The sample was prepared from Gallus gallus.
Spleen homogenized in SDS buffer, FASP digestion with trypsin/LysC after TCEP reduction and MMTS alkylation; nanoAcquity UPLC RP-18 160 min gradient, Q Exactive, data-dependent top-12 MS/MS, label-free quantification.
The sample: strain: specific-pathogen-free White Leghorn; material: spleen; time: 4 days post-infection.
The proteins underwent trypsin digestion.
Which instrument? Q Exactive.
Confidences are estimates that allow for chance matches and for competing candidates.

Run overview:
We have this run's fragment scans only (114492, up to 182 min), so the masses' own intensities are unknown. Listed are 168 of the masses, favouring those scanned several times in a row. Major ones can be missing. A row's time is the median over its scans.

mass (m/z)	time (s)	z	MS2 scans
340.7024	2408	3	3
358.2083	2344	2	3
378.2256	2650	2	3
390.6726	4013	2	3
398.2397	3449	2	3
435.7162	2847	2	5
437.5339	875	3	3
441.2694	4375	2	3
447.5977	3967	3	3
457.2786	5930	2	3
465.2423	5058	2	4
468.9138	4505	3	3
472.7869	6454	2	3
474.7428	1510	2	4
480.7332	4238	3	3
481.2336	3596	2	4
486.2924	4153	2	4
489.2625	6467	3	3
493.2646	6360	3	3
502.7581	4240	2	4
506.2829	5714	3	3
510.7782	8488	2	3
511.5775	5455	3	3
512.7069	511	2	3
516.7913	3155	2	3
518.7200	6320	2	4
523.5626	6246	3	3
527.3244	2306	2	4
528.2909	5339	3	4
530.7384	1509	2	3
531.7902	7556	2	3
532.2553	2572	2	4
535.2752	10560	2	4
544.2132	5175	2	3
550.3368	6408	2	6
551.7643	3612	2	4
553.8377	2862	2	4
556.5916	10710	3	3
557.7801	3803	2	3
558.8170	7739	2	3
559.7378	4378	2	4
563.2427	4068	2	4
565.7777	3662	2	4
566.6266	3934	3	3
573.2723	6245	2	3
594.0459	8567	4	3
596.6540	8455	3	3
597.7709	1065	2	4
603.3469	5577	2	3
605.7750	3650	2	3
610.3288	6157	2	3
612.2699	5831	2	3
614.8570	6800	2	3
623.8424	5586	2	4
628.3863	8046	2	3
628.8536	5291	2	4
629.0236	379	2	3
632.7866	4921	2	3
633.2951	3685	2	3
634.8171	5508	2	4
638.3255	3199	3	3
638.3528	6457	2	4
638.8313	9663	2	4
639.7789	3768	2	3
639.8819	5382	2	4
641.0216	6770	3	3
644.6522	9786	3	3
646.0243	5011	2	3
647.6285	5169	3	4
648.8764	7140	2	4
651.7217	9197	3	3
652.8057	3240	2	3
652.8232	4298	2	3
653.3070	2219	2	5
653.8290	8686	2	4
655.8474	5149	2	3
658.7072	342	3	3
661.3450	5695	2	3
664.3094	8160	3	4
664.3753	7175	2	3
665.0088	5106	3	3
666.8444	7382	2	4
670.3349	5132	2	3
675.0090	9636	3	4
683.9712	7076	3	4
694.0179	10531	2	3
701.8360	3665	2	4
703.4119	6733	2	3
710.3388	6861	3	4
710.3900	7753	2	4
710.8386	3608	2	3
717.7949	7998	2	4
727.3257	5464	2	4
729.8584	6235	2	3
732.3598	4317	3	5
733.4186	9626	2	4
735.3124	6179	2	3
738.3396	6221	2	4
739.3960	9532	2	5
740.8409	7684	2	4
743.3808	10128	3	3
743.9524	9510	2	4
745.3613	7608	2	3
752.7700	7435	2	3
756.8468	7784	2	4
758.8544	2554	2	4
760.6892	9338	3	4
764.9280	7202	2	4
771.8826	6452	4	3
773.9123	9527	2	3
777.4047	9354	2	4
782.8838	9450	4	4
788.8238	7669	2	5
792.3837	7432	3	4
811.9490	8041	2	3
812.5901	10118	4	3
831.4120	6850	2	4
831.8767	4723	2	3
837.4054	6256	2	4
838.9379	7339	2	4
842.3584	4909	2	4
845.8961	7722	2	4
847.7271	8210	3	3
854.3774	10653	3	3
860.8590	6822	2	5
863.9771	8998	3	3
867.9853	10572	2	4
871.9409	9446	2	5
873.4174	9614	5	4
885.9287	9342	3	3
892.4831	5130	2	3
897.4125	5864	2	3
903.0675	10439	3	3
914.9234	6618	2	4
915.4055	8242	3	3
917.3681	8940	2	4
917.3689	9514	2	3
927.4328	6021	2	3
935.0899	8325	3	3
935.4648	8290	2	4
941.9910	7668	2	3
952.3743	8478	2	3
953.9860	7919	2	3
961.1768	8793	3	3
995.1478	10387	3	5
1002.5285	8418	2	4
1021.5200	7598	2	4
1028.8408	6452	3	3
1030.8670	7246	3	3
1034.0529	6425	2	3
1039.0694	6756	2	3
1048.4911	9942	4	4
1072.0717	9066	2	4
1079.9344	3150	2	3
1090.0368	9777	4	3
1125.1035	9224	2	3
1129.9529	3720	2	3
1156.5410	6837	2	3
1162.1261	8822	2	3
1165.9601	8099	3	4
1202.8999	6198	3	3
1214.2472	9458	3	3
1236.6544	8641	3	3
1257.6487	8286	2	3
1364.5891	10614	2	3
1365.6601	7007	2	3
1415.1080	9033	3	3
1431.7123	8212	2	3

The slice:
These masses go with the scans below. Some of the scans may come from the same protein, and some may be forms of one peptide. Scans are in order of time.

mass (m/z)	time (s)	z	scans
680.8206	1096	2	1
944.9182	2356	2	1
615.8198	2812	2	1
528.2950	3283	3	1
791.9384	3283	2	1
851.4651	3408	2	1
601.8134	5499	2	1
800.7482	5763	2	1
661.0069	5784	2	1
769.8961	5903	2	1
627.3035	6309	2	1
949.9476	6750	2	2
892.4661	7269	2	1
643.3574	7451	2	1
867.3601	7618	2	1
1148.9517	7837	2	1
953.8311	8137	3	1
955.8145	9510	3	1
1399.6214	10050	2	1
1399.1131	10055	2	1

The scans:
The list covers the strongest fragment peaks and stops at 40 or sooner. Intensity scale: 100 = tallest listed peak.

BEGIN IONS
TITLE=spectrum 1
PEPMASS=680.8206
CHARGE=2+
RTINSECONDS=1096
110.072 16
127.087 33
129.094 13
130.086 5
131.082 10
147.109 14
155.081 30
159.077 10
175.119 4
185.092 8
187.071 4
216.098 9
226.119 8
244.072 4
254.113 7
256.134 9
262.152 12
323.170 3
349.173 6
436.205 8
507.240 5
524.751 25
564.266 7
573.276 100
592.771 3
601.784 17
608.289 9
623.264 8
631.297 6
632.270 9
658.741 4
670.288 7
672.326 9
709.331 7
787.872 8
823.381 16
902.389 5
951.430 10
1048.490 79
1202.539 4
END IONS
Explained peaks: y3 349.17 | y4 436.21 | y5 507.24 | y6 608.29 | y7 709.33 | y8 823.38 | y9 951.43 | y10 1048.49 | y10++ 524.75 | y11++ 573.28 | y12++ 601.78 | b2 159.08 | b3 216.10 | y1-NH3 130.09 | y11-H2O++ 564.27 | a2 131.08 | int. GP-CO 127.09 | int. GP 155.08 | int. PQ 226.12 | int. PPQ 323.17
Assignment: SAGPPQNTTASSDK
Confidence: very strong
From: ADP-ribosylation factor GTPase-activating protein 1 (ARFGAP1, A0A8V0ZYJ0)

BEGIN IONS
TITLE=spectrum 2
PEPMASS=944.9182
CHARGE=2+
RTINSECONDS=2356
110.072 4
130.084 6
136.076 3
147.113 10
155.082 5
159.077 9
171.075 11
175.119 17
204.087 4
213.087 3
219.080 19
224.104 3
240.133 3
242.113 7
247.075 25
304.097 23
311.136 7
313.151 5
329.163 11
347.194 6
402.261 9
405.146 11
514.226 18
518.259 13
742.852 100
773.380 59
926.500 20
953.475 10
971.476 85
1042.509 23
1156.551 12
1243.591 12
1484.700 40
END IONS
Explained peaks: y1 147.11 | y3 347.19 | y5 518.26 | y8 773.38 | y10 971.48 | y11 1042.51 | y12 1156.55 | y13 1243.59 | y16 1484.70 | y16++ 742.85 | b2 247.08 | b3 304.10 | b4 405.15 | y10-H2O 953.48 | a2 219.08 | int. PG 155.08 | int. GT 159.08 | int. PGS-H2O 224.10 | int. PGS 242.11 | int. GTPG 313.15 | int. PGSSNA 514.23
Assignment: DMGTPGSSNAPTPSAGNAEK
Confidence: very strong
From: Probable ATP-dependent RNA helicase DDX46 (DDX46, E1BSC0)

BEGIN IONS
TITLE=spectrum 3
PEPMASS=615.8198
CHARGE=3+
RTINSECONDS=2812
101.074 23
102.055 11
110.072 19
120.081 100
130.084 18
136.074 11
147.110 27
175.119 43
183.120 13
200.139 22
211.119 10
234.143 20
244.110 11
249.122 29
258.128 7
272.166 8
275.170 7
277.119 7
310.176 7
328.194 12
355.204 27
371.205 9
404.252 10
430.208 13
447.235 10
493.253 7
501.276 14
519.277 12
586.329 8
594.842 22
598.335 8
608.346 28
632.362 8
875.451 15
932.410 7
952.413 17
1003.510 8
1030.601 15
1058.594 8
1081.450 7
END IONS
Explained peaks: -
Assignment: no confident match
A peptide near this m/z would explain some peaks: LNQDQLDAVSK, 2+, precursor 615.82. Ions: y2 234.14 | y4 404.25 | y5 519.28 | y6 632.36 | y8 875.45 | y9 1003.51

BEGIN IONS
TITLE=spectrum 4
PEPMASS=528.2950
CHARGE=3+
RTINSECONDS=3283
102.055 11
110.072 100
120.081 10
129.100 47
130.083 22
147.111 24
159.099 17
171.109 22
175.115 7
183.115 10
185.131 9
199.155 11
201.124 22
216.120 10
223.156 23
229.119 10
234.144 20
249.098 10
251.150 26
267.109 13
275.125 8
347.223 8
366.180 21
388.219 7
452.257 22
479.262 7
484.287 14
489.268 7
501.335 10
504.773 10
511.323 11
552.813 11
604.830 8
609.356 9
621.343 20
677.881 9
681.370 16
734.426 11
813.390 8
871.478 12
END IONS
Explained peaks: y1 147.11 | y2 234.14 | y3 347.22 | y4 484.29 | y5 621.34 | y6 734.43 | y9++ 552.81 | y10++ 609.36 | y11++ 677.88 | y11+++ 452.26 | b2 229.12 | b3 366.18 | b4 479.26 | a2 201.12 | int. HL-CO 223.16 | int. EH-H2O 249.10 | int. HL 251.15 | int. EH 267.11 | int. HH 275.13 | imm E 102.06 | imm H 110.07
Assignment: VEHLLEQIHHISK
Confidence: very strong
From: Transmembrane emp24 protein transport domain containing 11 (TMED11, A0A8V0Z421)

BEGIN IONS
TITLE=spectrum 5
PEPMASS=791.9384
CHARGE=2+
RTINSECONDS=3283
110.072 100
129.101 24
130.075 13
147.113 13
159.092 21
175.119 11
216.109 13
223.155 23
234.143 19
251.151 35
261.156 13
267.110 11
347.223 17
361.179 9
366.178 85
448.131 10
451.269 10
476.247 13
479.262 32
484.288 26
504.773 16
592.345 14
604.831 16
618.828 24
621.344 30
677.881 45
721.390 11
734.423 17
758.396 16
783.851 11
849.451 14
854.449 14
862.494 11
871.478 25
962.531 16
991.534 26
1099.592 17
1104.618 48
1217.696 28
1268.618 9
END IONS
Same neutral mass as scan 4, at another charge and at about the same time. The peaks in common include that scan's b3, b4, y1, y2, y4, y5, y6 and y11++.
Explained peaks: y1 147.11 | y2 234.14 | y4 484.29 | y5 621.34 | y6 734.42 | y7 862.49 | y8 991.53 | y9 1104.62 | y10 1217.70 | y11++ 677.88 | b3 366.18 | b4 479.26 | b5 592.35 | b6 721.39 | b7 849.45 | b8 962.53 | b9 1099.59 | b10++ 618.83 | y1-H2O 129.10 | a4 451.27 | int. HL-CO 223.16 | int. HL 251.15 | int. EH 267.11 | imm H 110.07
Assignment: VEHLLEQIHHISK
Confidence: very strong
From: Transmembrane emp24 protein transport domain containing 11 (TMED11, A0A8V0Z421)

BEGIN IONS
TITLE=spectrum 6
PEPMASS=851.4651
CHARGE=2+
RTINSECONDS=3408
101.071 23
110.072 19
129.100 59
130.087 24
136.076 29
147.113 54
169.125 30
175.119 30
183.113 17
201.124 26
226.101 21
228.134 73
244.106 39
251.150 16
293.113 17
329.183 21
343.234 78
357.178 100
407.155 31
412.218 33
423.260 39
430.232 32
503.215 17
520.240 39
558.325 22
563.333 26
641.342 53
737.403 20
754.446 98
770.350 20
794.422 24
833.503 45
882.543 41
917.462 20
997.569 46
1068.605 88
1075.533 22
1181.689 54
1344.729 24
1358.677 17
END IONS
Explained peaks: y1 147.11 | y3 343.23 | y5 558.33 | y7 754.45 | y8 882.54 | y9 997.57 | y10 1068.61 | y11 1181.69 | y13++ 737.40 | y14++ 794.42 | b2 228.13 | b3 357.18 | b4 520.24 | y1-NH3 130.09 | b4-NH3 503.22 | a3 329.18 | int. EY 293.11 | int. NEY 407.16 | int. ADKP 412.22 | imm Q 101.07 | imm Y 136.08
Assignment: LNEYLADKPVSQPVK isolated at M+1
Confidence: very strong
From: Exocyst complex component 8 (EXOC8, Q5ZJ43)

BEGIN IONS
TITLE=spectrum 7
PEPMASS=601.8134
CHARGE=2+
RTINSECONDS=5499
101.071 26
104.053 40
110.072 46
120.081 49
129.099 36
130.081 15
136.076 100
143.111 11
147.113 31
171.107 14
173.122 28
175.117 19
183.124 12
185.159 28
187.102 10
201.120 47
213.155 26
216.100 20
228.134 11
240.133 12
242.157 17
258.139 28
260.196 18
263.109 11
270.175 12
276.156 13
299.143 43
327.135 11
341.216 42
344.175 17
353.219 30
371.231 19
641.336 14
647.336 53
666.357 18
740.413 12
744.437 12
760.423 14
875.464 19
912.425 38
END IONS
Explained peaks: -
Assignment: no peptide assigned

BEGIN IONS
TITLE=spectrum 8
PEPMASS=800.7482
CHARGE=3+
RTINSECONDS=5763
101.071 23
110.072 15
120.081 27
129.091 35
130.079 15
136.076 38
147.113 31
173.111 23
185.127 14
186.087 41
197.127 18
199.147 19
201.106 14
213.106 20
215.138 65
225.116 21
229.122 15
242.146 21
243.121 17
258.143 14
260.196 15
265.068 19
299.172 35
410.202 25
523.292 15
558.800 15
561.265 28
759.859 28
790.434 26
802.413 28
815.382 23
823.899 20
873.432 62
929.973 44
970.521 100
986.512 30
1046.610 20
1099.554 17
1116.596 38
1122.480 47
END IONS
Explained peaks: y1 147.11 | y2 260.20 | y10 1116.60 | y10++ 558.80 | y14++ 759.86 | y15++ 823.90 | y16++ 873.43 | y17++ 929.97 | y18++ 986.51 | y10-NH3 1099.55 | y15-NH3++ 815.38 | b4-H2O 410.20 | b5-H2O 523.29 | a2 215.14 | int. IGQ 299.17 | imm Q 101.07
Assignment: EIGQLIVQSAEDPDKSDSQVIK isolated at M+1
Confidence: strong
From: Family with sequence similarity 45 member A (FAM45A, A0A8V0X4Q7)

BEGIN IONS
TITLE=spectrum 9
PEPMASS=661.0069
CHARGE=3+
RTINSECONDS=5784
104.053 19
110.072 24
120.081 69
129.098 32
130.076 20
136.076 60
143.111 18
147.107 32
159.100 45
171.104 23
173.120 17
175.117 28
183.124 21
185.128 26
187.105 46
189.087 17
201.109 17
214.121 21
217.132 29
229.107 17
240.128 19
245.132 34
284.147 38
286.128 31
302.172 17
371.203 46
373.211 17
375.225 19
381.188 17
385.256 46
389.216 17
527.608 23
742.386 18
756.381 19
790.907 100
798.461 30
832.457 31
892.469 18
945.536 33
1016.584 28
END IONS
Explained peaks: y1 175.12 | y3 385.26 | y6 798.46 | y12++ 742.39 | y13++ 790.91 | b6-H2O 381.19 | imm H 110.07 | imm Y 136.08
Assignment: GGGGGLPGEQEELHYIPIR isolated at M+2
Confidence: strong
From: Serine/threonine-protein kinase Nek9 (NEK9, A0A8V0XKG0)

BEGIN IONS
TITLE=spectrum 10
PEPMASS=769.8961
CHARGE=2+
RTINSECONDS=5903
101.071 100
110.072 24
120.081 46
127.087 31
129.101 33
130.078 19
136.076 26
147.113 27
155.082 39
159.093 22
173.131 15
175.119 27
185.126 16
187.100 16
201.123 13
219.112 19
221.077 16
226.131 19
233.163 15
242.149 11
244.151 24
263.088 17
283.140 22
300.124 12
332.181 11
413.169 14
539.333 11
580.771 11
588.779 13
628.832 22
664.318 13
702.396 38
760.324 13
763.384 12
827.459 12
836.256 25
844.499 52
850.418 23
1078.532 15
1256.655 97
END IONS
Explained peaks: y1 147.11 | y8 844.50 | y12 1256.66 | y12++ 628.83 | b2 155.08 | b3 283.14 | y1-H2O 129.10 | a2 127.09 | int. PGEE 413.17 | imm Q 101.07
Assignment: GPQPGEEPGLVSLMK
Confidence: moderate
From: Family with sequence similarity 234 member A (FAM234A, A0A8V0YYK8), if the peptide is right

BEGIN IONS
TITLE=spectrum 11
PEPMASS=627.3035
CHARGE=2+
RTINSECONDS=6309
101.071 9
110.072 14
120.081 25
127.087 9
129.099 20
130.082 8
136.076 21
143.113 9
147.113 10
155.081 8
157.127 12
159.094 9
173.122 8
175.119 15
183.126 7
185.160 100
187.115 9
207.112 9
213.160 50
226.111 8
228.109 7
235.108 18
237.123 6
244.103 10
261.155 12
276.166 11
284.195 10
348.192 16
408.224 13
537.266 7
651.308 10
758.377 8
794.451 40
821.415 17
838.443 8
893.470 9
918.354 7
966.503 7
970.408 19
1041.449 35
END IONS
Explained peaks: y1 147.11 | y2 261.16 | y3 408.22 | y4 537.27 | y5 651.31 | y7 821.42 | y8 970.41 | y9 1041.45 | b2 213.16 | b3 284.20 | imm F 120.08
Assignment: VLAC(mmts)GLNEFNK
Confidence: very strong
From: Serine/threonine-protein kinase Nek9 (NEK9, A0A8V0XKG0)

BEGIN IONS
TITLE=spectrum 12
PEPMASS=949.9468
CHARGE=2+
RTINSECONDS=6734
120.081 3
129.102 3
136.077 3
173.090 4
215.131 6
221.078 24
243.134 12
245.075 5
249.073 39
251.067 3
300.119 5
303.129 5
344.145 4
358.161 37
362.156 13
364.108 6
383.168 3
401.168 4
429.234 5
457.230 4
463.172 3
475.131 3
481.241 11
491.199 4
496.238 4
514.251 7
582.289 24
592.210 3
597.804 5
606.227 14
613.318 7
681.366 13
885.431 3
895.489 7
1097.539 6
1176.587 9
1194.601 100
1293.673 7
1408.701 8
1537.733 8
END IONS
Explained peaks: y4 481.24 | y5 582.29 | y8 895.49 | y10 1097.54 | y11 1194.60 | y11++ 597.80 | y12 1293.67 | y13 1408.70 | y14 1537.73 | b2 249.07 | b3 362.16 | b4 491.20 | b5 606.23 | y1-H2O 129.10 | y11-H2O 1176.59 | b3-H2O 344.15 | a2 221.08 | int. IE 243.13 | int. ED 245.08 | int. PSD 300.12 | int. IED 358.16 | int. PSDT 401.17 | int. DTLV 429.23 | int. VIED 457.23 | int. PSDTL 514.25 | int. PSDTLV 613.32 | imm Y 136.08
Assignment: C(mmts)VIEDVPSDTLVTGNYK
Confidence: very strong
From: Transmembrane emp24 protein transport domain containing 11 (TMED11, A0A8V0Z421)

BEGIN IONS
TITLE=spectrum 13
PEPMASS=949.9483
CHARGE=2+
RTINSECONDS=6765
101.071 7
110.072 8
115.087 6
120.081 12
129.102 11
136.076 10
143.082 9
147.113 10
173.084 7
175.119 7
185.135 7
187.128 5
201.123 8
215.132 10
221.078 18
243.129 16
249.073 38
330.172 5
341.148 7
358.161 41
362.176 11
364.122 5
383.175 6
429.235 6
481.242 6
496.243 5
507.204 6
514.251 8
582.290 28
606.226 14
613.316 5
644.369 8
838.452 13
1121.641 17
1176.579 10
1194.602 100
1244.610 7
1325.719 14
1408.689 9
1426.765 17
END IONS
Same precursor as scan 12. The peaks in common include that scan's b2, b5, y4, y5, y11 and y13.
Explained peaks: y1 147.11 | y4 481.24 | y5 582.29 | y11 1194.60 | y13 1408.69 | b2 249.07 | b5 606.23 | y1-H2O 129.10 | y11-H2O 1176.58 | a2 221.08 | int. VT 201.12 | int. IED 358.16 | int. DTLV 429.24 | int. PSDTL 514.25 | int. PSDTLV 613.32 | imm Y 136.08
Assignment: C(mmts)VIEDVPSDTLVTGNYK
Confidence: strong
From: Transmembrane emp24 protein transport domain containing 11 (TMED11, A0A8V0Z421)

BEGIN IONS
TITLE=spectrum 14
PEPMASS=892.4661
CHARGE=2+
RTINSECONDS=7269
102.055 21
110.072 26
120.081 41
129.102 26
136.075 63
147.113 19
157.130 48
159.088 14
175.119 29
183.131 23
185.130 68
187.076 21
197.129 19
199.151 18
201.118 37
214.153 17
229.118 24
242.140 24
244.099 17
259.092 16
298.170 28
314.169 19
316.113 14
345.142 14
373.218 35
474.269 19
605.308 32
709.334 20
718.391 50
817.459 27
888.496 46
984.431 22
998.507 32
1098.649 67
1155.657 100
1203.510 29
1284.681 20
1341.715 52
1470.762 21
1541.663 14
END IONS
Explained peaks: y1 175.12 | y3 373.22 | y4 474.27 | y5 605.31 | y6 718.39 | y7 817.46 | y8 888.50 | y10 1098.65 | y11 1155.66 | y12 1284.68 | y13 1341.72 | y14 1470.76 | b2 185.13 | b3 314.17 | int. EE 259.09 | int. EEG 316.11 | imm E 102.06
Assignment: ALEEGEGPIAVIMTPTR
Confidence: very strong
From: Probable ATP-dependent RNA helicase DDX46 (DDX46, E1BSC0)

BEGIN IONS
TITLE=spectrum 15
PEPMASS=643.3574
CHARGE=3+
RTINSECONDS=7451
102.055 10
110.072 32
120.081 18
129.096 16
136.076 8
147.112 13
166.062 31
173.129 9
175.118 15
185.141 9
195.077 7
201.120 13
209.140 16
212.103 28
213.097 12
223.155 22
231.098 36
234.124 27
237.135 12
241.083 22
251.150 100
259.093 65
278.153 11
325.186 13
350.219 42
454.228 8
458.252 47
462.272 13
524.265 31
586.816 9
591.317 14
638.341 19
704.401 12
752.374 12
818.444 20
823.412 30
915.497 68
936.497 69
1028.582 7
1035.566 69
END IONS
Explained peaks: -
Assignment: not identified
A peptide near this m/z would explain some peaks: EELPNIEALMK, 2+, precursor 643.84. Ions: y1 147.11 | b2 259.09 | y2 278.15 | y4 462.27 | y5 591.32 | y6 704.40 | y7 818.44 | y8 915.50 | y9 1028.58

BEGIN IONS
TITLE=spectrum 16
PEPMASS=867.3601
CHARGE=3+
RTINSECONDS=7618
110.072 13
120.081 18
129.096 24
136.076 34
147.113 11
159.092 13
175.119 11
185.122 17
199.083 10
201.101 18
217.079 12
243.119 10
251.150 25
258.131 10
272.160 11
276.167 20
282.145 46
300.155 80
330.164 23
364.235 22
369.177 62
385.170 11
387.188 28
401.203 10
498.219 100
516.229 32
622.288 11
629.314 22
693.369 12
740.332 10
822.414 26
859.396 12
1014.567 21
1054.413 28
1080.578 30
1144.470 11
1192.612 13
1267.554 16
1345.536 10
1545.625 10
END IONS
Explained peaks: y1 147.11 | y5 622.29 | y8 1054.41 | b5 693.37 | b6 822.41 | b10 1267.55 | y3-NH3 387.19 | int. LES 330.16 | imm F 120.08 | imm Y 136.08 | imm W 159.09
Assignment: FREFLESQDDYDPC(mmts)WSMQEK isolated at M+1
Confidence: strong
From: ADP-ribosylation factor GTPase-activating protein 1 (ARFGAP1, A0A8V0ZYJ0)

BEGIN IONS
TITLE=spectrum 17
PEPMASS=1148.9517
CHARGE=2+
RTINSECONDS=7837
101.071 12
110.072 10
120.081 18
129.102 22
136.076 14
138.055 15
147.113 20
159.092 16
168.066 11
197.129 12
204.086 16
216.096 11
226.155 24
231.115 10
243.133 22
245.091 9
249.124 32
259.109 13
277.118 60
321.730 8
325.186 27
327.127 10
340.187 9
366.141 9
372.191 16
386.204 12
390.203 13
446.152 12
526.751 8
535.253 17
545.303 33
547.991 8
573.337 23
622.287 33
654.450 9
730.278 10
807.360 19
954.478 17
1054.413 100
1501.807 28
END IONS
Explained peaks: y1 147.11 | y4 535.25 | y5 622.29 | y8 1054.41 | b2 277.12 | b3 390.20 | y1-H2O 129.10 | y3-H2O 386.20 | b2-H2O 259.11 | b3-H2O 372.19 | a2 249.12 | int. SQ 216.10 | int. LE 243.13 | int. SQDD 446.15 | imm Q 101.07 | imm F 120.08 | imm Y 136.08 | imm W 159.09
Assignment: EFLESQDDYDPC(mmts)WSMQEK isolated at M+1
Confidence: strong
From: ADP-ribosylation factor GTPase-activating protein 1 (ARFGAP1, A0A8V0ZYJ0)

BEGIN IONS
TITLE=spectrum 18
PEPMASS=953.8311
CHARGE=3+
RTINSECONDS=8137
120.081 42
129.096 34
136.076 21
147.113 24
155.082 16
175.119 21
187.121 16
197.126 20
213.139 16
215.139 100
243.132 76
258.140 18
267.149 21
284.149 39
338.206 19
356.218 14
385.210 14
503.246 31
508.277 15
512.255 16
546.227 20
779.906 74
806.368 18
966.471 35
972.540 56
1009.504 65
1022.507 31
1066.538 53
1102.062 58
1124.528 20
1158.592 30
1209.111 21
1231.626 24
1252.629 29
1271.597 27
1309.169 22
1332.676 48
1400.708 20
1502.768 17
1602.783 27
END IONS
Explained peaks: y1 147.11 | y9 972.54 | y13 1400.71 | y15 1602.78 | y18++ 966.47 | y20++ 1066.54 | y21++ 1102.06 | y22++ 1158.59 | y23++ 1209.11 | y24++ 1252.63 | y25++ 1309.17 | b2 243.13 | b3 356.22 | b3-H2O 338.21 | a2 215.14
Assignment: EILSTLASLTEVSDGNEKPTLNSEALK
Confidence: strong
From: Family with sequence similarity 45 member A (FAM45A, A0A8V0X4Q7)

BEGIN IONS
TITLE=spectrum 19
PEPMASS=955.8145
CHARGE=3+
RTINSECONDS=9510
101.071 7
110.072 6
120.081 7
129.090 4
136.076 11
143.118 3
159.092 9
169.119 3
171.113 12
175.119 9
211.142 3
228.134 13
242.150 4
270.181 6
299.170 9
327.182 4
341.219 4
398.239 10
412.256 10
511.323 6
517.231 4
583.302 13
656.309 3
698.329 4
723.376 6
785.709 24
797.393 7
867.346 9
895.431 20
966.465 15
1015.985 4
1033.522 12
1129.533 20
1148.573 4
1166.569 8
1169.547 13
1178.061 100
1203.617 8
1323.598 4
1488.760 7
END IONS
Explained peaks: y1 175.12 | y4 583.30 | y5 698.33 | y6 797.39 | y8 1033.52 | y10 1203.62 | y12 1488.76 | y19++ 1129.53 | y20++ 1178.06 | b2 171.11 | b3 270.18 | b4 398.24 | b5 511.32 | y20-NH3++ 1169.55 | a2 143.12 | int. LP 211.14 | int. VQ 228.13 | int. QL 242.15 | int. AVQ 299.17 | int. VQL 341.22 | int. AVQL 412.26 | imm Q 101.07 | imm H 110.07 | imm F 120.08 | imm W 159.09
Assignment: VAVQLPPGEEQNDWVAVHVVDFFNR
Confidence: very strong
From: MOB kinase activator 3A (MOB3A, A0A1D5PZY9)

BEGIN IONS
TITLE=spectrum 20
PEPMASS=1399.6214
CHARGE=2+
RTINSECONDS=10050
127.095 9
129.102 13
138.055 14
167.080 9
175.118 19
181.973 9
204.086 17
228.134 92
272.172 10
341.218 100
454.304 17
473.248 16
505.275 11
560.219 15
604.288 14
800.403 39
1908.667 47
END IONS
Explained peaks: y1 175.12 | y2 272.17 | y5 473.25 | y6 604.29 | y8 800.40 | b2 228.13 | b3 341.22 | b4 454.30
Assignment: INLIYGTISDYC(mmts)TEQSC(mmts)PVMSGGPR isolated at M+2
Confidence: strong
From: MOB kinase activator 3A (MOB3A, A0A1D5PZY9)

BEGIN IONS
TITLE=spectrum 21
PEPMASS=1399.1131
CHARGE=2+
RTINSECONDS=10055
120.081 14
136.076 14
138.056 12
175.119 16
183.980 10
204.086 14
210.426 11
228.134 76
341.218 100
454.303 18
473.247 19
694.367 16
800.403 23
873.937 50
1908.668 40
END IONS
Explained peaks: y1 175.12 | y5 473.25 | y8 800.40 | b2 228.13 | b3 341.22 | b4 454.30 | imm Y 136.08
Assignment: INLIYGTISDYC(mmts)TEQSC(mmts)PVMSGGPR isolated at M+1
Confidence: strong
From: MOB kinase activator 3A (MOB3A, A0A1D5PZY9)

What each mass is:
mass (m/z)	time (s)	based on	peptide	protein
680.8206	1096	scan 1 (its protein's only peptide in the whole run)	SAGPPQNTTASSDK	ARFGAP1 (rests on one peptide)
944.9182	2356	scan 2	DMGTPGSSNAPTPSAGNAEK	DDX46
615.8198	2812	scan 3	no label	-
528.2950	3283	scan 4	VEHLLEQIHHISK	TMED11
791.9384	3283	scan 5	VEHLLEQIHHISK	TMED11
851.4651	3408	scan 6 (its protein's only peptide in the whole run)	LNEYLADKPVSQPVK isolated at M+1	EXOC8 (rests on one peptide)
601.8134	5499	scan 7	no label	-
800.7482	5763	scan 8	EIGQLIVQSAEDPDKSDSQVIK isolated at M+1	FAM45A
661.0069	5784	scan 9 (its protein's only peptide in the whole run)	GGGGGLPGEQEELHYIPIR isolated at M+2	NEK9 (rests on one peptide)
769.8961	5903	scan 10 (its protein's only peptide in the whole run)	GPQPGEEPGLVSLMK (uncertain)	FAM234A, if the peptide is right (rests on one peptide)
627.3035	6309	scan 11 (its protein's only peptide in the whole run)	VLAC(mmts)GLNEFNK	NEK9 (rests on one peptide)
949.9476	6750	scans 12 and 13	C(mmts)VIEDVPSDTLVTGNYK	TMED11
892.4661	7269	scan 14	ALEEGEGPIAVIMTPTR	DDX46
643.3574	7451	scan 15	no label	-
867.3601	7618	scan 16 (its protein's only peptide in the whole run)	FREFLESQDDYDPC(mmts)WSMQEK isolated at M+1	ARFGAP1 (rests on one peptide)
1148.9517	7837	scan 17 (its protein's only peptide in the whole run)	EFLESQDDYDPC(mmts)WSMQEK isolated at M+1	ARFGAP1 (rests on one peptide)
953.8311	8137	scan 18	EILSTLASLTEVSDGNEKPTLNSEALK	FAM45A
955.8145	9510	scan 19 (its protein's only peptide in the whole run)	VAVQLPPGEEQNDWVAVHVVDFFNR	MOB3A (rests on one peptide)
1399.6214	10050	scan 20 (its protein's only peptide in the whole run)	INLIYGTISDYC(mmts)TEQSC(mmts)PVMSGGPR isolated at M+2	MOB3A (rests on one peptide)
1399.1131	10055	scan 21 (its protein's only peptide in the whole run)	INLIYGTISDYC(mmts)TEQSC(mmts)PVMSGGPR isolated at M+1	MOB3A (rests on one peptide)

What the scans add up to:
- Scans 1, 16 and 17: 3 peptides of ADP-ribosylation factor GTPase-activating protein 1 (ARFGAP1, A0A8V0ZYJ0). These scans cover residues 83-102 and 149-162 of its 429 residues.
- Scans 2 and 14: 2 peptides of Probable ATP-dependent RNA helicase DDX46 (DDX46, E1BSC0). These scans cover residues 443-459 and 833-852 of its 1043 residues.
- Scans 4, 5, 12 and 13: 2 peptides of Transmembrane emp24 protein transport domain containing 11 (TMED11, A0A8V0Z421). These scans cover residues 44-60 and 163-175 of its 230 residues.
- Scans 8 and 18: 2 peptides of Family with sequence similarity 45 member A (FAM45A, A0A8V0X4Q7). These scans cover residues 275-296 and 304-330 of its 354 residues.
- Scans 9 and 11: 2 peptides of Serine/threonine-protein kinase Nek9 (NEK9, A0A8V0XKG0). These scans cover residues 29-47 and 544-554 of its 965 residues.
- Scans 19, 20 and 21: 2 peptides of MOB kinase activator 3A (MOB3A, A0A1D5PZY9). These scans cover residues 46-95 of its 216 residues.